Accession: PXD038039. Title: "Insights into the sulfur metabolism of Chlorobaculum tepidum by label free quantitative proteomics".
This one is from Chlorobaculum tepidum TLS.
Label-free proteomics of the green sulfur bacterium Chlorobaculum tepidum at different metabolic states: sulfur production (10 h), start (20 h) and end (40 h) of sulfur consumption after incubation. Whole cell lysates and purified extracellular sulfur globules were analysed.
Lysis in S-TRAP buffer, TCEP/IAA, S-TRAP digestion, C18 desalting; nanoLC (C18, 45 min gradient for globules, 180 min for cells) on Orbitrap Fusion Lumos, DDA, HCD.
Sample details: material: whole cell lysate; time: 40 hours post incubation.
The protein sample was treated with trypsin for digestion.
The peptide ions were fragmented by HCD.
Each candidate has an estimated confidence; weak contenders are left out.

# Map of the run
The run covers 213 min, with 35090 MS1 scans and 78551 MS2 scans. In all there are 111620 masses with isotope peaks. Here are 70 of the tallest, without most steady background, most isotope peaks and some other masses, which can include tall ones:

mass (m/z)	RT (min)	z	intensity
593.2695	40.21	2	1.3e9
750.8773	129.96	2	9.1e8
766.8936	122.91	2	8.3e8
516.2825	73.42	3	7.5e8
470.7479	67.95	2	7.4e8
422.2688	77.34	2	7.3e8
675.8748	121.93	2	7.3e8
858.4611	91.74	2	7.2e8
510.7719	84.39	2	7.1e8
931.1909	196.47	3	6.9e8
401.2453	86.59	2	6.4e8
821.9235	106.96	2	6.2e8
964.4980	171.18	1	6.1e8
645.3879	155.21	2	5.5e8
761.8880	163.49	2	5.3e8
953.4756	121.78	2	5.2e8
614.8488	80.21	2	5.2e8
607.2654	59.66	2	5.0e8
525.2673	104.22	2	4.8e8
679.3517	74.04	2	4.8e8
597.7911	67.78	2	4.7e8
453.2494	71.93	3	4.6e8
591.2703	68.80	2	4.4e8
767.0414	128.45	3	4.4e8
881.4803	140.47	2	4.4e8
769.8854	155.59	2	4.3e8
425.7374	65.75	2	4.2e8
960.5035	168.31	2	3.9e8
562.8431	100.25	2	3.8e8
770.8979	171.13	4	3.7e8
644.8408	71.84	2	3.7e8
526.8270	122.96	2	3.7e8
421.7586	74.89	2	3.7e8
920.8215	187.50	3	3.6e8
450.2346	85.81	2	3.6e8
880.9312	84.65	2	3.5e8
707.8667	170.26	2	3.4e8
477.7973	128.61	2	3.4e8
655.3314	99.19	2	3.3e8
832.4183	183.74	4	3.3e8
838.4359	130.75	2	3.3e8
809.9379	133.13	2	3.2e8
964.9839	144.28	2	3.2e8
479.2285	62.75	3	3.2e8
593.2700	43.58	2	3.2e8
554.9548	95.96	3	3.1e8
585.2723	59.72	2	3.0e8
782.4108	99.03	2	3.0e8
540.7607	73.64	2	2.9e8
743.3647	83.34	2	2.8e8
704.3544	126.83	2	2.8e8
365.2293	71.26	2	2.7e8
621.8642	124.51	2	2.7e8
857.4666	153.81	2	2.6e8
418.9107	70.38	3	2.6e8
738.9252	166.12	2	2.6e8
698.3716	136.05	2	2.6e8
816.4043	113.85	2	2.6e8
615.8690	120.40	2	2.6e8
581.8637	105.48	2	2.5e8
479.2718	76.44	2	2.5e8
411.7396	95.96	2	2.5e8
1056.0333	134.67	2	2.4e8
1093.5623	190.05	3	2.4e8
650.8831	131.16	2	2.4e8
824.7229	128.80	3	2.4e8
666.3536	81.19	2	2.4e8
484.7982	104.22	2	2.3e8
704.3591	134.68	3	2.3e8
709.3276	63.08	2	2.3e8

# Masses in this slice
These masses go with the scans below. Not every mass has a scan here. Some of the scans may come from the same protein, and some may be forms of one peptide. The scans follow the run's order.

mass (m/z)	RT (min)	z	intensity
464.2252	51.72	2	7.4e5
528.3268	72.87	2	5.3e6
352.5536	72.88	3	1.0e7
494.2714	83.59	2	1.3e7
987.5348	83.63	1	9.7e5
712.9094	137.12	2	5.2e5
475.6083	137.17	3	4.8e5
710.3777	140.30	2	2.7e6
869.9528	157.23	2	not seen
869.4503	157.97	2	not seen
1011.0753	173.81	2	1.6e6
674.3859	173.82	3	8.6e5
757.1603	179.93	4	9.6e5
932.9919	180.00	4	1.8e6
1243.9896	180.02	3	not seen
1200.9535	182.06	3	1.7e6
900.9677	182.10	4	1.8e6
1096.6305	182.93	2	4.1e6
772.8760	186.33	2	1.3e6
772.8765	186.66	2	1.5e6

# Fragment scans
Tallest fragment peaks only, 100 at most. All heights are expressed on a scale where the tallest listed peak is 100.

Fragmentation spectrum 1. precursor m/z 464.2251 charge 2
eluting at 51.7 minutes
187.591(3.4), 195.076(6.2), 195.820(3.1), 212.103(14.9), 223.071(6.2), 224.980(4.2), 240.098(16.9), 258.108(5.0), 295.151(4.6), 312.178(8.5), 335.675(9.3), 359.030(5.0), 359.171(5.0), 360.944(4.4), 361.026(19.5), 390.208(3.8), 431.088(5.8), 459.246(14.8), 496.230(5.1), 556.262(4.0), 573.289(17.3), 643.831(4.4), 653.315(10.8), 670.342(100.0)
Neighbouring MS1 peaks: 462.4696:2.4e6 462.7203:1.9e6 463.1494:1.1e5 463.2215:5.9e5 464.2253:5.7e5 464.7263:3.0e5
Candidate peptides:
- EQPNFHR | high
Protein: Light-independent protochlorophyllide reductase subunit N (bchN, Q9F716)
Fragment ions:
- 670.342: y5
- 573.289: y4
- 240.098: b2-H2O
- 212.103: int(PN)
- 459.246: y3
- 653.315: y5-NH3
- 335.675: y5++
- 312.178: y2
- 496.230: int(PNFH)
- 359.171: int(PNF)
- 258.108: b2
- 295.151: y2-NH3
- 556.262: y4-NH3

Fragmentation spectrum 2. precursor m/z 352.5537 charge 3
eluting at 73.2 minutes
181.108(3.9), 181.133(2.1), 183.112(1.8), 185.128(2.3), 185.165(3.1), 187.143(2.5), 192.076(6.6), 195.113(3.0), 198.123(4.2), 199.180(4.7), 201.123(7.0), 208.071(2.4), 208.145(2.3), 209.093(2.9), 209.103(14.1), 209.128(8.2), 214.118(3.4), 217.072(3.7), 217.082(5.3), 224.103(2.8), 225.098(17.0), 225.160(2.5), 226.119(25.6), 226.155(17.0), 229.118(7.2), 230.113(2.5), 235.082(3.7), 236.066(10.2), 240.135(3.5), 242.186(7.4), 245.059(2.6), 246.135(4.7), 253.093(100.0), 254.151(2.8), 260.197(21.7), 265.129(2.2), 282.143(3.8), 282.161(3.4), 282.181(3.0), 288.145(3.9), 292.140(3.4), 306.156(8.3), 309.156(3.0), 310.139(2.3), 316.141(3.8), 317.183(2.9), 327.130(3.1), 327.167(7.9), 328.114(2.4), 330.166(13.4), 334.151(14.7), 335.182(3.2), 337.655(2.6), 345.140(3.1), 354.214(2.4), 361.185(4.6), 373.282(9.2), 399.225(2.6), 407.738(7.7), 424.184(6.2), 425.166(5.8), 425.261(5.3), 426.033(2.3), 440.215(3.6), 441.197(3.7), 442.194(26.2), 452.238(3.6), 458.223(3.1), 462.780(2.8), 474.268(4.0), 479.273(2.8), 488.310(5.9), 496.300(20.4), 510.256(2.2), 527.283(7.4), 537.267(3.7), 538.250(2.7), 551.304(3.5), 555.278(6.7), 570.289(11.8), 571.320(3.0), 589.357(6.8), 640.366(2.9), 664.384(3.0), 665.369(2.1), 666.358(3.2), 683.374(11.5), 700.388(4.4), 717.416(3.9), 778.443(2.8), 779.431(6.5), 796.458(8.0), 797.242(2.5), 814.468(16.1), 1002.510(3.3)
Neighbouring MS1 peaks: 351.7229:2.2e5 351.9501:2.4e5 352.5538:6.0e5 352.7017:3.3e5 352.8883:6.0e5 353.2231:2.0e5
Candidate peptides:
- IKPQTDLLK | high
Protein: Light-independent protochlorophyllide reductase subunit N (bchN, Q9F716)
Fragment ions:
- 260.197: y2
- 814.468: y7
- 683.374: b6
- 373.282: y3
- 796.458: b7
- 407.738: y7++
- 242.186: b2
- 589.357: y5
- 779.431: b7-NH3
- 488.310: y4
- 700.388: y6-NH3
- 717.416: y6
- 462.780: y8-H2O++
- 778.443: b7-H2O
- 399.225: y7-NH3++
- 187.143: y3++
- 225.160: b2-NH3
- 665.369: b6-H2O

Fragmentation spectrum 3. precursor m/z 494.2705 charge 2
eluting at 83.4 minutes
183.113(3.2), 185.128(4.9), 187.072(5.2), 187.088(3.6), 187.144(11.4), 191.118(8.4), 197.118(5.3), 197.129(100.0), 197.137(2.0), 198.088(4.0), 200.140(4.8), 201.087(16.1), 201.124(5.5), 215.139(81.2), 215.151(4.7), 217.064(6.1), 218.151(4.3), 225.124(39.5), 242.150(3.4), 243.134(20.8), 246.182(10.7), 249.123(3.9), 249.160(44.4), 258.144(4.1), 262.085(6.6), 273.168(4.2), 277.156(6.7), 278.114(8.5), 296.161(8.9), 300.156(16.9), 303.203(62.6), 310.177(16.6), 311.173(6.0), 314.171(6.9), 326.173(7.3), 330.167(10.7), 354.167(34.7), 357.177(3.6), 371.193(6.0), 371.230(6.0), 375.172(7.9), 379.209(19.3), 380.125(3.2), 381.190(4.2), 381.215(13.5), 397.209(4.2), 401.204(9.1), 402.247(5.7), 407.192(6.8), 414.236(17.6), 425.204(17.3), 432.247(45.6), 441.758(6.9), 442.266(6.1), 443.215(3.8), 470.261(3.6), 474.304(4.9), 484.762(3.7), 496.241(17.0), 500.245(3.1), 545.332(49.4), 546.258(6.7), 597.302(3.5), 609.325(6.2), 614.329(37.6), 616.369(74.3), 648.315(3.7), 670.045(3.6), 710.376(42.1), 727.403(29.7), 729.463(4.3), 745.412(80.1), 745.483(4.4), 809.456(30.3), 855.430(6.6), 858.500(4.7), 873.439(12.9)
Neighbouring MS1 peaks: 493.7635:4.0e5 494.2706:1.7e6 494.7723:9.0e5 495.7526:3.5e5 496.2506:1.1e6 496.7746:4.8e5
Candidate peptides:
- ELEALEGVK | high
Protein: Light-independent protochlorophyllide reductase subunit N (bchN, Q9F716)
Fragment ions:
- 215.139: a2
- 745.412: y7
- 616.369: y6
- 303.203: y3
- 545.332: y5
- 432.247: y4
- 225.124: b2-H2O
- 354.167: b3-H2O
- 727.403: y7-H2O
- 243.134: b2
- 414.236: y4-H2O
- 425.204: b4-H2O
- 300.156: int(LEG)
- 201.087: int(EA)
- 246.182: y2
- 296.161: int(LEA-H2O)
- 314.171: int(LEA)
- 371.193: int(ALEG)
- 187.072: int(EG)
- 185.128: int(AL)
- 858.500: y8
- 273.168: y5++
- 443.215: b4
Apparently also in the isolation window: LYTIDAYK, 2+, precursor 493.76. Ions: b2 277.156, y2 310.177, y3 381.215, y4 496.241, y5 609.325, y6 710.376, y7 873.439

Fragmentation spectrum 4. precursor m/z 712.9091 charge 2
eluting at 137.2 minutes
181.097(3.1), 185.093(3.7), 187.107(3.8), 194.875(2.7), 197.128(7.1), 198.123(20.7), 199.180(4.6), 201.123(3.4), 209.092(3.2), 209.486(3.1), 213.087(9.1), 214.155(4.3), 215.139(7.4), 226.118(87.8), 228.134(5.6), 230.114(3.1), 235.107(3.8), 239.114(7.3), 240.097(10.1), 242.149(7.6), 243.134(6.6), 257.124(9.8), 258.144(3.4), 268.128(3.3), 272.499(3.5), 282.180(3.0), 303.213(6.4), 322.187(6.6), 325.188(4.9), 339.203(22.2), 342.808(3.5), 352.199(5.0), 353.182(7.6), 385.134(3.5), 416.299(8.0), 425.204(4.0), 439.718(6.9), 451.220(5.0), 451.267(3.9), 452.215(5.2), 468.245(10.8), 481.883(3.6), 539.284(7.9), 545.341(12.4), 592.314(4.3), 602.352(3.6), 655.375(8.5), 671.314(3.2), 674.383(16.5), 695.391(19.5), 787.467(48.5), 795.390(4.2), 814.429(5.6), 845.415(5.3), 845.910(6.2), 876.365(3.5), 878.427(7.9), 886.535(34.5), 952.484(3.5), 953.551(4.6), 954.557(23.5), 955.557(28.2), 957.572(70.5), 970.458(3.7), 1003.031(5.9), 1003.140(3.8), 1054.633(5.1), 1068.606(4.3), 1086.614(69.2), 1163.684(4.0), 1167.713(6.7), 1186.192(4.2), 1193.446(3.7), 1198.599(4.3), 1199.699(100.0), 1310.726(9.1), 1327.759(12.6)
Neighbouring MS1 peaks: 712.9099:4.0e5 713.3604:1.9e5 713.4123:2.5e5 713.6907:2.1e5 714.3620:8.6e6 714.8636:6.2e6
Candidate peptides:
- PQLEAVIEEIKR | high
Protein: Light-independent protochlorophyllide reductase subunit N (bchN, Q9F716)
Fragment ions:
- 1199.699: y10
- 226.118: b2
- 957.572: y8
- 1086.614: y9
- 787.467: y6
- 886.535: y7
- 339.203: b3
- 198.123: a2
- 674.383: y5
- 1327.759: y11
- 545.341: y4
- 468.245: b4
- 1310.726: y11-NH3
- 655.375: y11-H2O++
- 416.299: y3
- 539.284: b5
- 242.149: int(QL)
- 215.139: int(LE-CO)
- 243.134: int(LE)
- 303.213: y2
- 451.220: b4-NH3
- 1068.606: y9-H2O
- 214.155: int(QL-CO)
- 209.092: b2-NH3

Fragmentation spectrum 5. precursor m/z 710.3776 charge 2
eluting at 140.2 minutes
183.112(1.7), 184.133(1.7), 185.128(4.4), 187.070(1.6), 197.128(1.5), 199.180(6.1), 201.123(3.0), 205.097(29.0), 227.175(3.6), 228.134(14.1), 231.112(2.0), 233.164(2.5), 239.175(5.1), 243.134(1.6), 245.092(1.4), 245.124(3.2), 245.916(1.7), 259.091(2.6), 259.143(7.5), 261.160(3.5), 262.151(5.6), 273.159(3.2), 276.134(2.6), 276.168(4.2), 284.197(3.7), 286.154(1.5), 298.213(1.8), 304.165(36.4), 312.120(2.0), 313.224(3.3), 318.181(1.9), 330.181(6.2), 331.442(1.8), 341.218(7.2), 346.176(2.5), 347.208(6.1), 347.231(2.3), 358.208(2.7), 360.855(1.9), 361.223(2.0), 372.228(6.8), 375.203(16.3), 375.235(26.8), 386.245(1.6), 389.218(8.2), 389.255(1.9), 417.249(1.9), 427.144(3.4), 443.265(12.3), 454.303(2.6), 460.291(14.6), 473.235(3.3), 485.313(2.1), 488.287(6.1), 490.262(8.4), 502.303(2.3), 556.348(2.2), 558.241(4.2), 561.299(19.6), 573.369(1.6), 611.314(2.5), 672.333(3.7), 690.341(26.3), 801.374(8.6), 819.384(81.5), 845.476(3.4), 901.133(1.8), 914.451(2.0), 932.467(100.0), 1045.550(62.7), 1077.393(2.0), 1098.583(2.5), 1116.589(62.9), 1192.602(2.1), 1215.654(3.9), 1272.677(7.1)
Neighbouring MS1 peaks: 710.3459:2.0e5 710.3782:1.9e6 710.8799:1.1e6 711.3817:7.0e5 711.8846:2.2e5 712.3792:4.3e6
Candidate peptides:
- FGVALIEEADLSR | high
Protein: Light-independent protochlorophyllide reductase subunit N (bchN, Q9F716)
Fragment ions:
- 932.467: y8
- 819.384: y7
- 1116.589: y10
- 1045.550: y9
- 304.165: b3
- 205.097: b2
- 375.235: y3
- 690.341: y6
- 561.299: y5
- 375.203: b4
- 460.291: a5
- 228.134: int(GVA)
- 801.374: y7-H2O
- 490.262: y4
- 341.218: int(GVAL)
- 1272.677: y12
- 488.287: b5
- 199.180: int(LI-CO)
- 347.208: a4
- 262.151: y2
- 185.128: int(AL)
- 276.168: a3
- 1215.654: y11
- 284.197: int(VAL)
- 672.333: y6-H2O
- 227.175: int(LI)
- 473.235: y4-NH3
- 245.124: y2-NH3
- 201.123: int(LS)
- 358.208: y3-NH3
- 259.091: int(EE)
- 1098.583: y10-H2O
- 914.451: y8-H2O
- 298.213: int(ALI)
- 183.112: int(LS-H2O)
- 187.070: int(AD)
- 243.134: int(IE)
- 286.154: b3-H2O

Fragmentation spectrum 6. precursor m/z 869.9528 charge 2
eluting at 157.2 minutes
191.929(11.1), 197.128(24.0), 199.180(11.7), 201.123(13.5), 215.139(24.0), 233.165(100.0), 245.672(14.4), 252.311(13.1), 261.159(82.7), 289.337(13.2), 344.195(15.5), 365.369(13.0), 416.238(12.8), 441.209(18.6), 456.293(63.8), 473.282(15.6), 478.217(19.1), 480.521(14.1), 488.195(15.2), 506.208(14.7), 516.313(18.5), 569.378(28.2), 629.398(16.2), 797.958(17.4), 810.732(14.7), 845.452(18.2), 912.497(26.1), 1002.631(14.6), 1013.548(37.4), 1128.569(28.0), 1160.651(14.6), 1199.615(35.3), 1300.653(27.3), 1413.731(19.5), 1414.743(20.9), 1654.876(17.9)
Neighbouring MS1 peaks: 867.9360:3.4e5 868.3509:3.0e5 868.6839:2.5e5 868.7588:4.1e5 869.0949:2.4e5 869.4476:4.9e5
Candidate peptides:
- IFLTADTMM(ox)ELPLAR picked at isotope +1 | medium
Protein: Light-independent protochlorophyllide reductase subunit N (bchN, Q9F716), if the peptide is right
Fragment ions:
- 233.165: a2
- 261.159: b2
- 456.293: y4
- 1013.548: y9-CH4SO
- 1199.615: y11-CH4SO
- 569.378: y5
- 1128.569: y10-CH4SO
- 1300.653: y12-CH4SO
- 912.497: y8-CH4SO
- 845.452: y7

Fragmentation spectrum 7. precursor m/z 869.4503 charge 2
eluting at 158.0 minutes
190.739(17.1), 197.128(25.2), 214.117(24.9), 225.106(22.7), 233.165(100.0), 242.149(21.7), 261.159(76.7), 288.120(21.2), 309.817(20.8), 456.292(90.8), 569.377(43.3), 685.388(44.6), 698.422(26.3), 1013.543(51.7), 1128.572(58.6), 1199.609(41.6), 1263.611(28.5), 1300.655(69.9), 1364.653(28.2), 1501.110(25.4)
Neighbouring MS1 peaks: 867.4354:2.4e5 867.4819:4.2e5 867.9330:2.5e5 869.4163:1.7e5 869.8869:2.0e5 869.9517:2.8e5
Candidate peptides:
- IFLTADTM(ox)MELPLAR | low
- IFLTADTMM(ox)ELPLAR | very low
The doubt is over which residue is modified.
Protein: Light-independent protochlorophyllide reductase subunit N (bchN, Q9F716)
Fragment ions for the first candidate:
- 233.165: a2
- 456.292: y4
- 261.159: b2
- 1300.655: y12-CH4SO
- 1128.572: y10-CH4SO
- 1013.543: y9-CH4SO
- 569.377: y5
- 1199.609: y11-CH4SO
- 1263.611: y11
- 1364.653: y12
- 698.422: y6
- 288.120: int(TAD)

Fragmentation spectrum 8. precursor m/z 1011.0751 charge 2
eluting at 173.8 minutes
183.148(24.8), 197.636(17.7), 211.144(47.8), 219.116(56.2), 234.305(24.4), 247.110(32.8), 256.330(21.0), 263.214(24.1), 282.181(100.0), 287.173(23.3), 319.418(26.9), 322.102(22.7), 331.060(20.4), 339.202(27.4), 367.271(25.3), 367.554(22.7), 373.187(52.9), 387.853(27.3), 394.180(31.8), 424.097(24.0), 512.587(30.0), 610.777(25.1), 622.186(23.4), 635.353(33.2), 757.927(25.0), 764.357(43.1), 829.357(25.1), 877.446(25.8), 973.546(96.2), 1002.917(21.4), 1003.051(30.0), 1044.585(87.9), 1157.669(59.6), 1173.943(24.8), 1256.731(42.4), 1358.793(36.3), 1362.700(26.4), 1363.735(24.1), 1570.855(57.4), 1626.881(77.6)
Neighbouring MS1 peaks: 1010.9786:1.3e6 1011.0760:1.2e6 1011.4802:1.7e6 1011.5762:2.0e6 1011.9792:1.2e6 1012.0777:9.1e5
Candidate peptides:
- LPAIGPDTVLAPIQPYLSR | fairly high
Protein: Light-independent protochlorophyllide reductase subunit N (bchN, Q9F716)
Fragment ions:
- 282.181: b3
- 973.546: y8
- 1044.585: y9
- 1626.881: y15
- 1157.669: y10
- 211.144: b2
- 1256.731: y11
- 635.353: y5
- 339.202: int(PIQ)
- 183.148: a2

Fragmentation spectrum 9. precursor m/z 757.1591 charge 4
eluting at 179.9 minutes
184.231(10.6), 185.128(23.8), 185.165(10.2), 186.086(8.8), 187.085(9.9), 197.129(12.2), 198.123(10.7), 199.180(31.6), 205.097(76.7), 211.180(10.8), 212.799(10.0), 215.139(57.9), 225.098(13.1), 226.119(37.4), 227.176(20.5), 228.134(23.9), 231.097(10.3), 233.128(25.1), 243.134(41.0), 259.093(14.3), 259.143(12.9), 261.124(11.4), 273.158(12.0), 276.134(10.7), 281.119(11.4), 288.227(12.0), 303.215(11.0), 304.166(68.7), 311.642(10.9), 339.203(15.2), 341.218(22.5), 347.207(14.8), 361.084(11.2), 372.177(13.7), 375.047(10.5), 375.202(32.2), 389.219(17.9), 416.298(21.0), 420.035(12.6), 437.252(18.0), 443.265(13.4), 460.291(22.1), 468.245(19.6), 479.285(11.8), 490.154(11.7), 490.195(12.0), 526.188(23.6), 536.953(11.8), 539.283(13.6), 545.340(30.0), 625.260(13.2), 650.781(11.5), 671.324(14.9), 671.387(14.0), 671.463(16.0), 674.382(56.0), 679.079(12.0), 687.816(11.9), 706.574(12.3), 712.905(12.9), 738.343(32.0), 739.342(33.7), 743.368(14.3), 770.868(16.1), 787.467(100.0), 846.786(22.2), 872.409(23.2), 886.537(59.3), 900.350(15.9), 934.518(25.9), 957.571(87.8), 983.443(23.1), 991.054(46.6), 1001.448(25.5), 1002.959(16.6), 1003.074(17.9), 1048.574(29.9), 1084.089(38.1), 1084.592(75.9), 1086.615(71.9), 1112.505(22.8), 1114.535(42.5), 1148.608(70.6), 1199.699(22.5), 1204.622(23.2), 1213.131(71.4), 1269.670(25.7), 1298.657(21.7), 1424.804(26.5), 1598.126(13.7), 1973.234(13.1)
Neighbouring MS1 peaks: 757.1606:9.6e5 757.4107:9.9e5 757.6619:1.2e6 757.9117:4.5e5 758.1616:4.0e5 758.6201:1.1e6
Against scan 4, this peptide measures about 1600.80 Da heavier. Recurring here: that scan's y3, y4, y5, y6, y7, y8, y9 and y10.
Candidate peptides:
- FGVALIEEADLSRAEPQLEAVIEEIKR | high
Protein: Light-independent protochlorophyllide reductase subunit N (bchN, Q9F716)
Fragment ions:
- 787.467: y6
- 957.571: y8
- 205.097: b2
- 1084.592: y19++ isotope
- 1086.615: y9
- 1213.131: y21++
- 1148.608: y20++
- 304.166: b3
- 886.537: y7
- 215.139: int(IE-CO)
- 674.382: y5
- 991.054: y17++
- 243.134: int(IE)
- 1084.089: y19++
- 226.119: int(PQ)
- 375.202: b4
- 199.180: int(LI-CO)
- 545.340: y4
- 1048.574: y18++
- 1424.804: y12
- 934.518: y16++
- 1269.670: y22++
- 228.134: int(GVA)
- 185.128: int(AL)
- 1204.622: y21-NH3++
- 341.218: int(GVAL)
- 1199.699: y10
- 846.786: y22+++
- 416.298: y3
- 227.176: int(LI)
- 468.245: int(EPQL)
- 339.203: int(PQL)
- 347.207: a4
- 259.093: int(EE)
- 372.177: int(IEE)
- 539.283: int(PQLEA)
- 712.905: y12++
- 479.285: y8++
- 303.215: y2
- 198.123: int(PQ-CO)
- 231.097: int(EE-CO)
- 187.085: b2-H2O

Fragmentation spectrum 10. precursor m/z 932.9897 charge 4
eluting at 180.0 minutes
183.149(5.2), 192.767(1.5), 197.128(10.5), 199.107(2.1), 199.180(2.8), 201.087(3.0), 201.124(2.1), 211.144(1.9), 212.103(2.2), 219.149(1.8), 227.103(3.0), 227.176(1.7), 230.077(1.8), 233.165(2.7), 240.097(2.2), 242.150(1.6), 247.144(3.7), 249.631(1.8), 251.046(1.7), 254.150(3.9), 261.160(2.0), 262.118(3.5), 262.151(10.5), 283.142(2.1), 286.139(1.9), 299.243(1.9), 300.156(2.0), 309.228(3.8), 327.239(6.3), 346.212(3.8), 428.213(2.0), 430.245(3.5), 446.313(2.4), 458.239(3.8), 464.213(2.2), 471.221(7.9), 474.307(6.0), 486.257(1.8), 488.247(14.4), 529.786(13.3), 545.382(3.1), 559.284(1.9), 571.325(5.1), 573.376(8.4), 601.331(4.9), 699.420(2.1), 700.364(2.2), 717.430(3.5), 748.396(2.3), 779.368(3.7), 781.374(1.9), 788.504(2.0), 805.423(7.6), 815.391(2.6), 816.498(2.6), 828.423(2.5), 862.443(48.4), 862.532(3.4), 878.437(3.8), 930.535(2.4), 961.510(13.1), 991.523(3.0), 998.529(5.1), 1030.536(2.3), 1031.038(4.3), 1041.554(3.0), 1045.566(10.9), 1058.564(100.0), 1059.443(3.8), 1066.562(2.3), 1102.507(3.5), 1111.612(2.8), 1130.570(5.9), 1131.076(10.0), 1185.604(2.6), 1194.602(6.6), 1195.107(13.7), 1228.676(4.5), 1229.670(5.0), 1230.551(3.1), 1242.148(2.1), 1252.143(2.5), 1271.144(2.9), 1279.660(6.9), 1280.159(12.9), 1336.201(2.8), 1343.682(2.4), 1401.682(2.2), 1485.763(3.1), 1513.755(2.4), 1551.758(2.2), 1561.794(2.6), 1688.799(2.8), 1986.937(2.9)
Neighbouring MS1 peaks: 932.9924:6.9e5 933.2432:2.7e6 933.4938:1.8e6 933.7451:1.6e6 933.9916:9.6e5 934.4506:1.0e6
Candidate peptides:
- KVVFVGSVNDITADDLRTEAEQLGIPVGGFLPESR | high
Protein: Light-independent protochlorophyllide reductase subunit N (bchN, Q9F716)
Fragment ions:
- 1058.564: y10
- 862.443: y8
- 488.247: y4
- 1195.107: b22++ isotope
- 529.786: y10++
- 961.510: y9
- 1280.159: b24++ isotope
- 1045.566: b10
- 197.128: int(PV)
- 262.151: y2
- 1131.076: b21++ isotope
- 573.376: b5
- 471.221: y4-NH3
- 805.423: y7
- 1279.660: b24++
- 1194.602: b22++
- 327.239: b3
- 474.307: b4
- 1130.570: b21++
- 571.325: int(PVGGFL)
- 1229.670: y12 isotope
- 601.331: y5
- 1228.676: y12
- 1031.038: b19++ isotope
- 254.150: int(PVG)
- 309.228: b3-H2O
- 458.239: int(RTEA)
- 346.212: int(VVF)
- 247.144: int(VF)
- 262.118: int(GGF)
- 717.430: b7
- 545.382: a5
- 227.103: int(PE)
- 201.087: int(EA)
- 1271.144: b24-NH3++
- 1336.201: b25++
- 233.165: int(FL-CO)
- 816.498: b8
- 446.313: a4
- 930.535: b9
- 748.396: y6
- 1030.536: b19++
- 699.420: b7-H2O
- 199.107: int(PE-CO)
- 1242.148: b23-H2O++
- 428.213: int(EQLG)
- 788.504: a8
- 261.160: int(FL)
- 211.144: b2-NH3
- 299.243: a3
- 230.077: int(ND)
- 219.149: int(VF-CO)
- 242.150: int(QL)

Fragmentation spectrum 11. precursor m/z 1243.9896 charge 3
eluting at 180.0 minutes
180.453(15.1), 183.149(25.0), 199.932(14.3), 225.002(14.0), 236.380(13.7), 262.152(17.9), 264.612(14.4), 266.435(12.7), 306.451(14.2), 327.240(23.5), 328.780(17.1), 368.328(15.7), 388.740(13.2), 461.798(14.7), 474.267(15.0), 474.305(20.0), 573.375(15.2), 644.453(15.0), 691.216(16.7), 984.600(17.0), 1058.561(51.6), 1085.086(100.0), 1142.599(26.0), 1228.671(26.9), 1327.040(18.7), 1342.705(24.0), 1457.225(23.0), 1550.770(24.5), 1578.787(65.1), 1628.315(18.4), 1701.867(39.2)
Candidate peptides:
- KVVFVGSVNDITADDLRTEAEQLGIPVGGFLPESR picked at isotope +1 | fairly high
Protein: Light-independent protochlorophyllide reductase subunit N (bchN, Q9F716)
Fragment ions:
- 1085.086: y20++
- 1578.787: y30++
- 1058.561: y10
- 1701.867: y32++
- 1228.671: y12
- 1142.599: y21++
- 1342.705: y25++
- 327.240: b3
- 1457.225: y27++
- 474.305: b4
- 1628.315: y31++
- 262.152: y2
- 573.375: b5

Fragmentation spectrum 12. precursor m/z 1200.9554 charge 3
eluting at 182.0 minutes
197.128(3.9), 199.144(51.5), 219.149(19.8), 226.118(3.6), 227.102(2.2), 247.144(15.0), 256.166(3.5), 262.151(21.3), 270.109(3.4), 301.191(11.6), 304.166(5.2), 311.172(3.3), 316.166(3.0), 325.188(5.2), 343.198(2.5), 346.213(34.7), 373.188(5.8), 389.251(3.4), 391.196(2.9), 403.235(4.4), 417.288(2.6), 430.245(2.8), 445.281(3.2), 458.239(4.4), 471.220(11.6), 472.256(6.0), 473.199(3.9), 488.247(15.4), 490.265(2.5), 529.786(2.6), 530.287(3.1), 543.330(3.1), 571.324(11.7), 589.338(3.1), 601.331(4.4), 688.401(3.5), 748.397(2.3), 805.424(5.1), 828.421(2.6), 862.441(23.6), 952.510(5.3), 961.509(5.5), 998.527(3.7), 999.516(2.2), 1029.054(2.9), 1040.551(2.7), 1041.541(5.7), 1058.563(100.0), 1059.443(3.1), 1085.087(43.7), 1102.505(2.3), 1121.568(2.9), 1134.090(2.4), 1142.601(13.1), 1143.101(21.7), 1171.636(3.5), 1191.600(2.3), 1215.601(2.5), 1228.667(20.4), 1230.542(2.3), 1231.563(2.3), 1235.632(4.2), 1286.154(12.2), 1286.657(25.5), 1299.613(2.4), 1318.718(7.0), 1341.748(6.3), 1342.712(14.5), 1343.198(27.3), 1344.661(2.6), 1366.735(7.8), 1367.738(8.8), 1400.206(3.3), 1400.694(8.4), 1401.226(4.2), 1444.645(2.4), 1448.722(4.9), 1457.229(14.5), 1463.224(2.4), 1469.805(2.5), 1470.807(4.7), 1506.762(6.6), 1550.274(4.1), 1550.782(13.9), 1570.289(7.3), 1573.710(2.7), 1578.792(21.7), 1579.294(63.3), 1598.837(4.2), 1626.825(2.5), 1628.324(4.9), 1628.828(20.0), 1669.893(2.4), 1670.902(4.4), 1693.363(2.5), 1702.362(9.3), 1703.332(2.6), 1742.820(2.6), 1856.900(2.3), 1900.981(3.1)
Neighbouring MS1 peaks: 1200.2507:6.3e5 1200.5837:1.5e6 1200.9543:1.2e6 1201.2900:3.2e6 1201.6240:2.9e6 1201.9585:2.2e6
Relative to scan 10, this peptide measures about 128.09 Da lighter. The peaks in common include that scan's y5, y6, y7, y8, y9, y10, y10++ and y12. Moved by the same mass, divided by the ion's charge: that scan's b4 to 346.213 (b3 here), b5 to 445.281 (b4 here), b7 to 589.338 (b6 here), b8 to 688.401 (b7 here), b24++ to 1215.601 (b23++ here).
Candidate peptides:
- VVFVGSVNDITADDLRTEAEQLGIPVGGFLPESR | high
Protein: Light-independent protochlorophyllide reductase subunit N (bchN, Q9F716)
Fragment ions:
- 1058.563: y10
- 1579.294: y30++ isotope
- 199.144: b2
- 1085.087: y20++
- 346.213: b3
- 1286.657: y24++ isotope
- 862.441: y8
- 1143.101: y21++ isotope
- 1578.792: y30++
- 262.151: y2
- 1228.667: y12
- 219.149: int(VF-CO)
- 488.247: y4
- 247.144: int(VF)
- 1457.229: y27++
- 1342.712: y25++
- 1550.782: y29++ isotope
- 1142.601: y21++
- 1286.154: y24++
- 571.324: b6-H2O
- 471.220: y4-NH3
- 1570.289: y30-NH3++
- 1506.762: y28++
- 1341.748: y13
- 472.256: y9-H2O++
- 373.188: y3-H2O
- 1041.541: y10-NH3
- 961.509: y9
- 304.166: int(FVG)
- 805.424: y7
- 1628.324: y31++
- 1448.722: y27-NH3++
- 601.331: y5
- 1670.902: y16 isotope
- 403.235: int(VFVG)
- 458.239: int(RTEA)
- 1598.837: y15
- 1235.632: y23++
- 1550.274: y29++
- 197.128: int(PV)
- 688.401: b7
- 1171.636: y11
- 1400.206: y26++
- 311.172: int(PVGG)
- 445.281: b4
- 589.338: b6
- 530.287: y10++ isotope
- 391.196: y3
- 1040.551: y10-H2O
- 417.288: a4
- 529.786: y10++
- 1469.805: y14
- 1693.363: y32-NH3++
- 343.198: int(VGSV)
- 1215.601: b23++
- 1669.893: y16
- 1134.090: y21-NH3++
- 1191.600: y22-NH3++
- 748.397: y6
- 227.102: int(PE)

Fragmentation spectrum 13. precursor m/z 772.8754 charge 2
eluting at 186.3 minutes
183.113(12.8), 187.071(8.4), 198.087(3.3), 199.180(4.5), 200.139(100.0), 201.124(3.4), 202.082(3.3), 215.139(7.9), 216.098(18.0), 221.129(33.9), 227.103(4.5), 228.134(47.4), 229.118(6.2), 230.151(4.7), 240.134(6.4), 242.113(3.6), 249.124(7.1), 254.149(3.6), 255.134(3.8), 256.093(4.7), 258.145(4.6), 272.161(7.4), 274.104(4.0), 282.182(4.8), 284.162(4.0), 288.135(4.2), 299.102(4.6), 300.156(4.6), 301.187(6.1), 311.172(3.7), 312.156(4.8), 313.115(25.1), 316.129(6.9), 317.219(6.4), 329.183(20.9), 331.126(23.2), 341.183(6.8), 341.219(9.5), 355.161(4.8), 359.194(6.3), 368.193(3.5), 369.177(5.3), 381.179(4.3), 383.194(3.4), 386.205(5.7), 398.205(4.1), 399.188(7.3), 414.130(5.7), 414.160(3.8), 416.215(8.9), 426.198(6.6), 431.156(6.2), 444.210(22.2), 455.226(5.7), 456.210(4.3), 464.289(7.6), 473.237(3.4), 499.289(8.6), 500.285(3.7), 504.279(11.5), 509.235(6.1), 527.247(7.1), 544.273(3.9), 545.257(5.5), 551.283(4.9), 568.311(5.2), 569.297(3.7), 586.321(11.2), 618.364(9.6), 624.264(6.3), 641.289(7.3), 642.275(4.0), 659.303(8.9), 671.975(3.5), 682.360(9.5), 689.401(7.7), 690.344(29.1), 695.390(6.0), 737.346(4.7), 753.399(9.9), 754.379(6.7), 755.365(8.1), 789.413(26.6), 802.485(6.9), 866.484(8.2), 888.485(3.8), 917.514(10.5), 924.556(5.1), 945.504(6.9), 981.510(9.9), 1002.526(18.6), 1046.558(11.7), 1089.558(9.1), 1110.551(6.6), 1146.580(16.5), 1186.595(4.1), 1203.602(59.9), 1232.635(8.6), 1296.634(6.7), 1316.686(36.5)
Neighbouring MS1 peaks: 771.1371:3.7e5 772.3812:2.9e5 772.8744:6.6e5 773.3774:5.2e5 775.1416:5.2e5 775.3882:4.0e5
Candidate peptides:
- TFWEDLAAM(ox)FGIK | fairly high
Protein: Light-independent protochlorophyllide reductase subunit N (bchN, Q9F716)
Fragment ions:
- 221.129: a2
- 1046.558: y10-CH4SO
- 917.514: y9-CH4SO
- 981.510: y9
- 753.399: y7
- 618.364: y6-CH4SO
- 682.360: y6
- 1232.635: y11-CH4SO
- 866.484: y8
- 689.401: y7-CH4SO
- 464.289: y4
- 249.124: b2
- 802.485: y8-CH4SO
- 1296.634: y11
- 1110.551: y10
- 317.219: y3

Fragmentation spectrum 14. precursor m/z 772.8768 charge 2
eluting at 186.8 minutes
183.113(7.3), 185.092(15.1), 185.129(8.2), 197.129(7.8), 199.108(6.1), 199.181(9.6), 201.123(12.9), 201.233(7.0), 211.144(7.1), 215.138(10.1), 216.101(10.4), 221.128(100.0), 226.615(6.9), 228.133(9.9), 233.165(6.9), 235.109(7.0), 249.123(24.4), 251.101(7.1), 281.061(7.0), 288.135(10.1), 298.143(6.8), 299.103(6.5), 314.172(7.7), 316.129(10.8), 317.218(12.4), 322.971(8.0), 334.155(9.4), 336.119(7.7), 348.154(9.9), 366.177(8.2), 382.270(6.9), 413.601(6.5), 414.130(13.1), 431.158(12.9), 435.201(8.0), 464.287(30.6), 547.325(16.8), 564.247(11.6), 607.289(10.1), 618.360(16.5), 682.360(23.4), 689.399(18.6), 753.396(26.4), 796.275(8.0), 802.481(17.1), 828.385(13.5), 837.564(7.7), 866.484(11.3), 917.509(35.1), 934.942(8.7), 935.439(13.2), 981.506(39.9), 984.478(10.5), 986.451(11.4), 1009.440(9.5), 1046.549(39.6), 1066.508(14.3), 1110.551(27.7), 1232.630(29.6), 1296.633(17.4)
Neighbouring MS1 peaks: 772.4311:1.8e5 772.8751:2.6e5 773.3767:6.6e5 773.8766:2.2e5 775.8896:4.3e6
The same precursor as scan 13. The peaks in common include that scan's y3, y4, y6, y7, y8, y9, y10 and y11.
Candidate peptides:
- TFWEDLAAM(ox)FGIK | high
Protein: Light-independent protochlorophyllide reductase subunit N (bchN, Q9F716)
Fragment ions:
- 221.128: a2
- 981.506: y9
- 1046.549: y10-CH4SO
- 917.509: y9-CH4SO
- 464.287: y4
- 1232.630: y11-CH4SO
- 1110.551: y10
- 753.396: y7
- 249.123: b2
- 682.360: y6
- 689.399: y7-CH4SO
- 1296.633: y11
- 802.481: y8-CH4SO
- 547.325: y5-CH4SO
- 618.360: y6-CH4SO
- 431.158: int(WED)
- 317.218: y3
- 564.247: b4
- 866.484: y8
- 435.201: b3

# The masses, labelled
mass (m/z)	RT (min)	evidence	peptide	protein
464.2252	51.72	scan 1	EQPNFHR	bchN
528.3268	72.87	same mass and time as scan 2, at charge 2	IKPQTDLLK	bchN
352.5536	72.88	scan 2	IKPQTDLLK	bchN
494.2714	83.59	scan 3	ELEALEGVK	bchN
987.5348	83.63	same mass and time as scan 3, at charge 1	ELEALEGVK	bchN
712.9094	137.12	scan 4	PQLEAVIEEIKR	bchN
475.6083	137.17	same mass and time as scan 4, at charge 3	PQLEAVIEEIKR	bchN
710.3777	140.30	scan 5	FGVALIEEADLSR	bchN
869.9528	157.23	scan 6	IFLTADTMM(ox)ELPLAR picked at isotope +1 (uncertain)	bchN, if the peptide is right
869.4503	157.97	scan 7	IFLTADTM(ox)MELPLAR (site uncertain)	bchN
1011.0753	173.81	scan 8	LPAIGPDTVLAPIQPYLSR	bchN
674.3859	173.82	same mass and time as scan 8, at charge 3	LPAIGPDTVLAPIQPYLSR	bchN
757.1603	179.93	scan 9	FGVALIEEADLSRAEPQLEAVIEEIKR	bchN
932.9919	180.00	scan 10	KVVFVGSVNDITADDLRTEAEQLGIPVGGFLPESR	bchN
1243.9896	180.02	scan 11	KVVFVGSVNDITADDLRTEAEQLGIPVGGFLPESR picked at isotope +1	bchN
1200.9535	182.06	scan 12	VVFVGSVNDITADDLRTEAEQLGIPVGGFLPESR	bchN
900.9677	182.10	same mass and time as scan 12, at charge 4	VVFVGSVNDITADDLRTEAEQLGIPVGGFLPESR	bchN
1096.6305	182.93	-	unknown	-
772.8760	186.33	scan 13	TFWEDLAAM(ox)FGIK	bchN
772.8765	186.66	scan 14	TFWEDLAAM(ox)FGIK	bchN

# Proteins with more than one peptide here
- Scans 1, 2, 3, 4, 5, 7, 8, 9, 10, 11, 12, 13 and 14: 11 peptides of Light-independent protochlorophyllide reductase subunit N (bchN, Q9F716). These scans cover residues 63-89, 161-195, 199-217, 244-256, 270-278, 282-296, 321-329 and 332-338 of its 419 residues. Scan 6 may belong here too.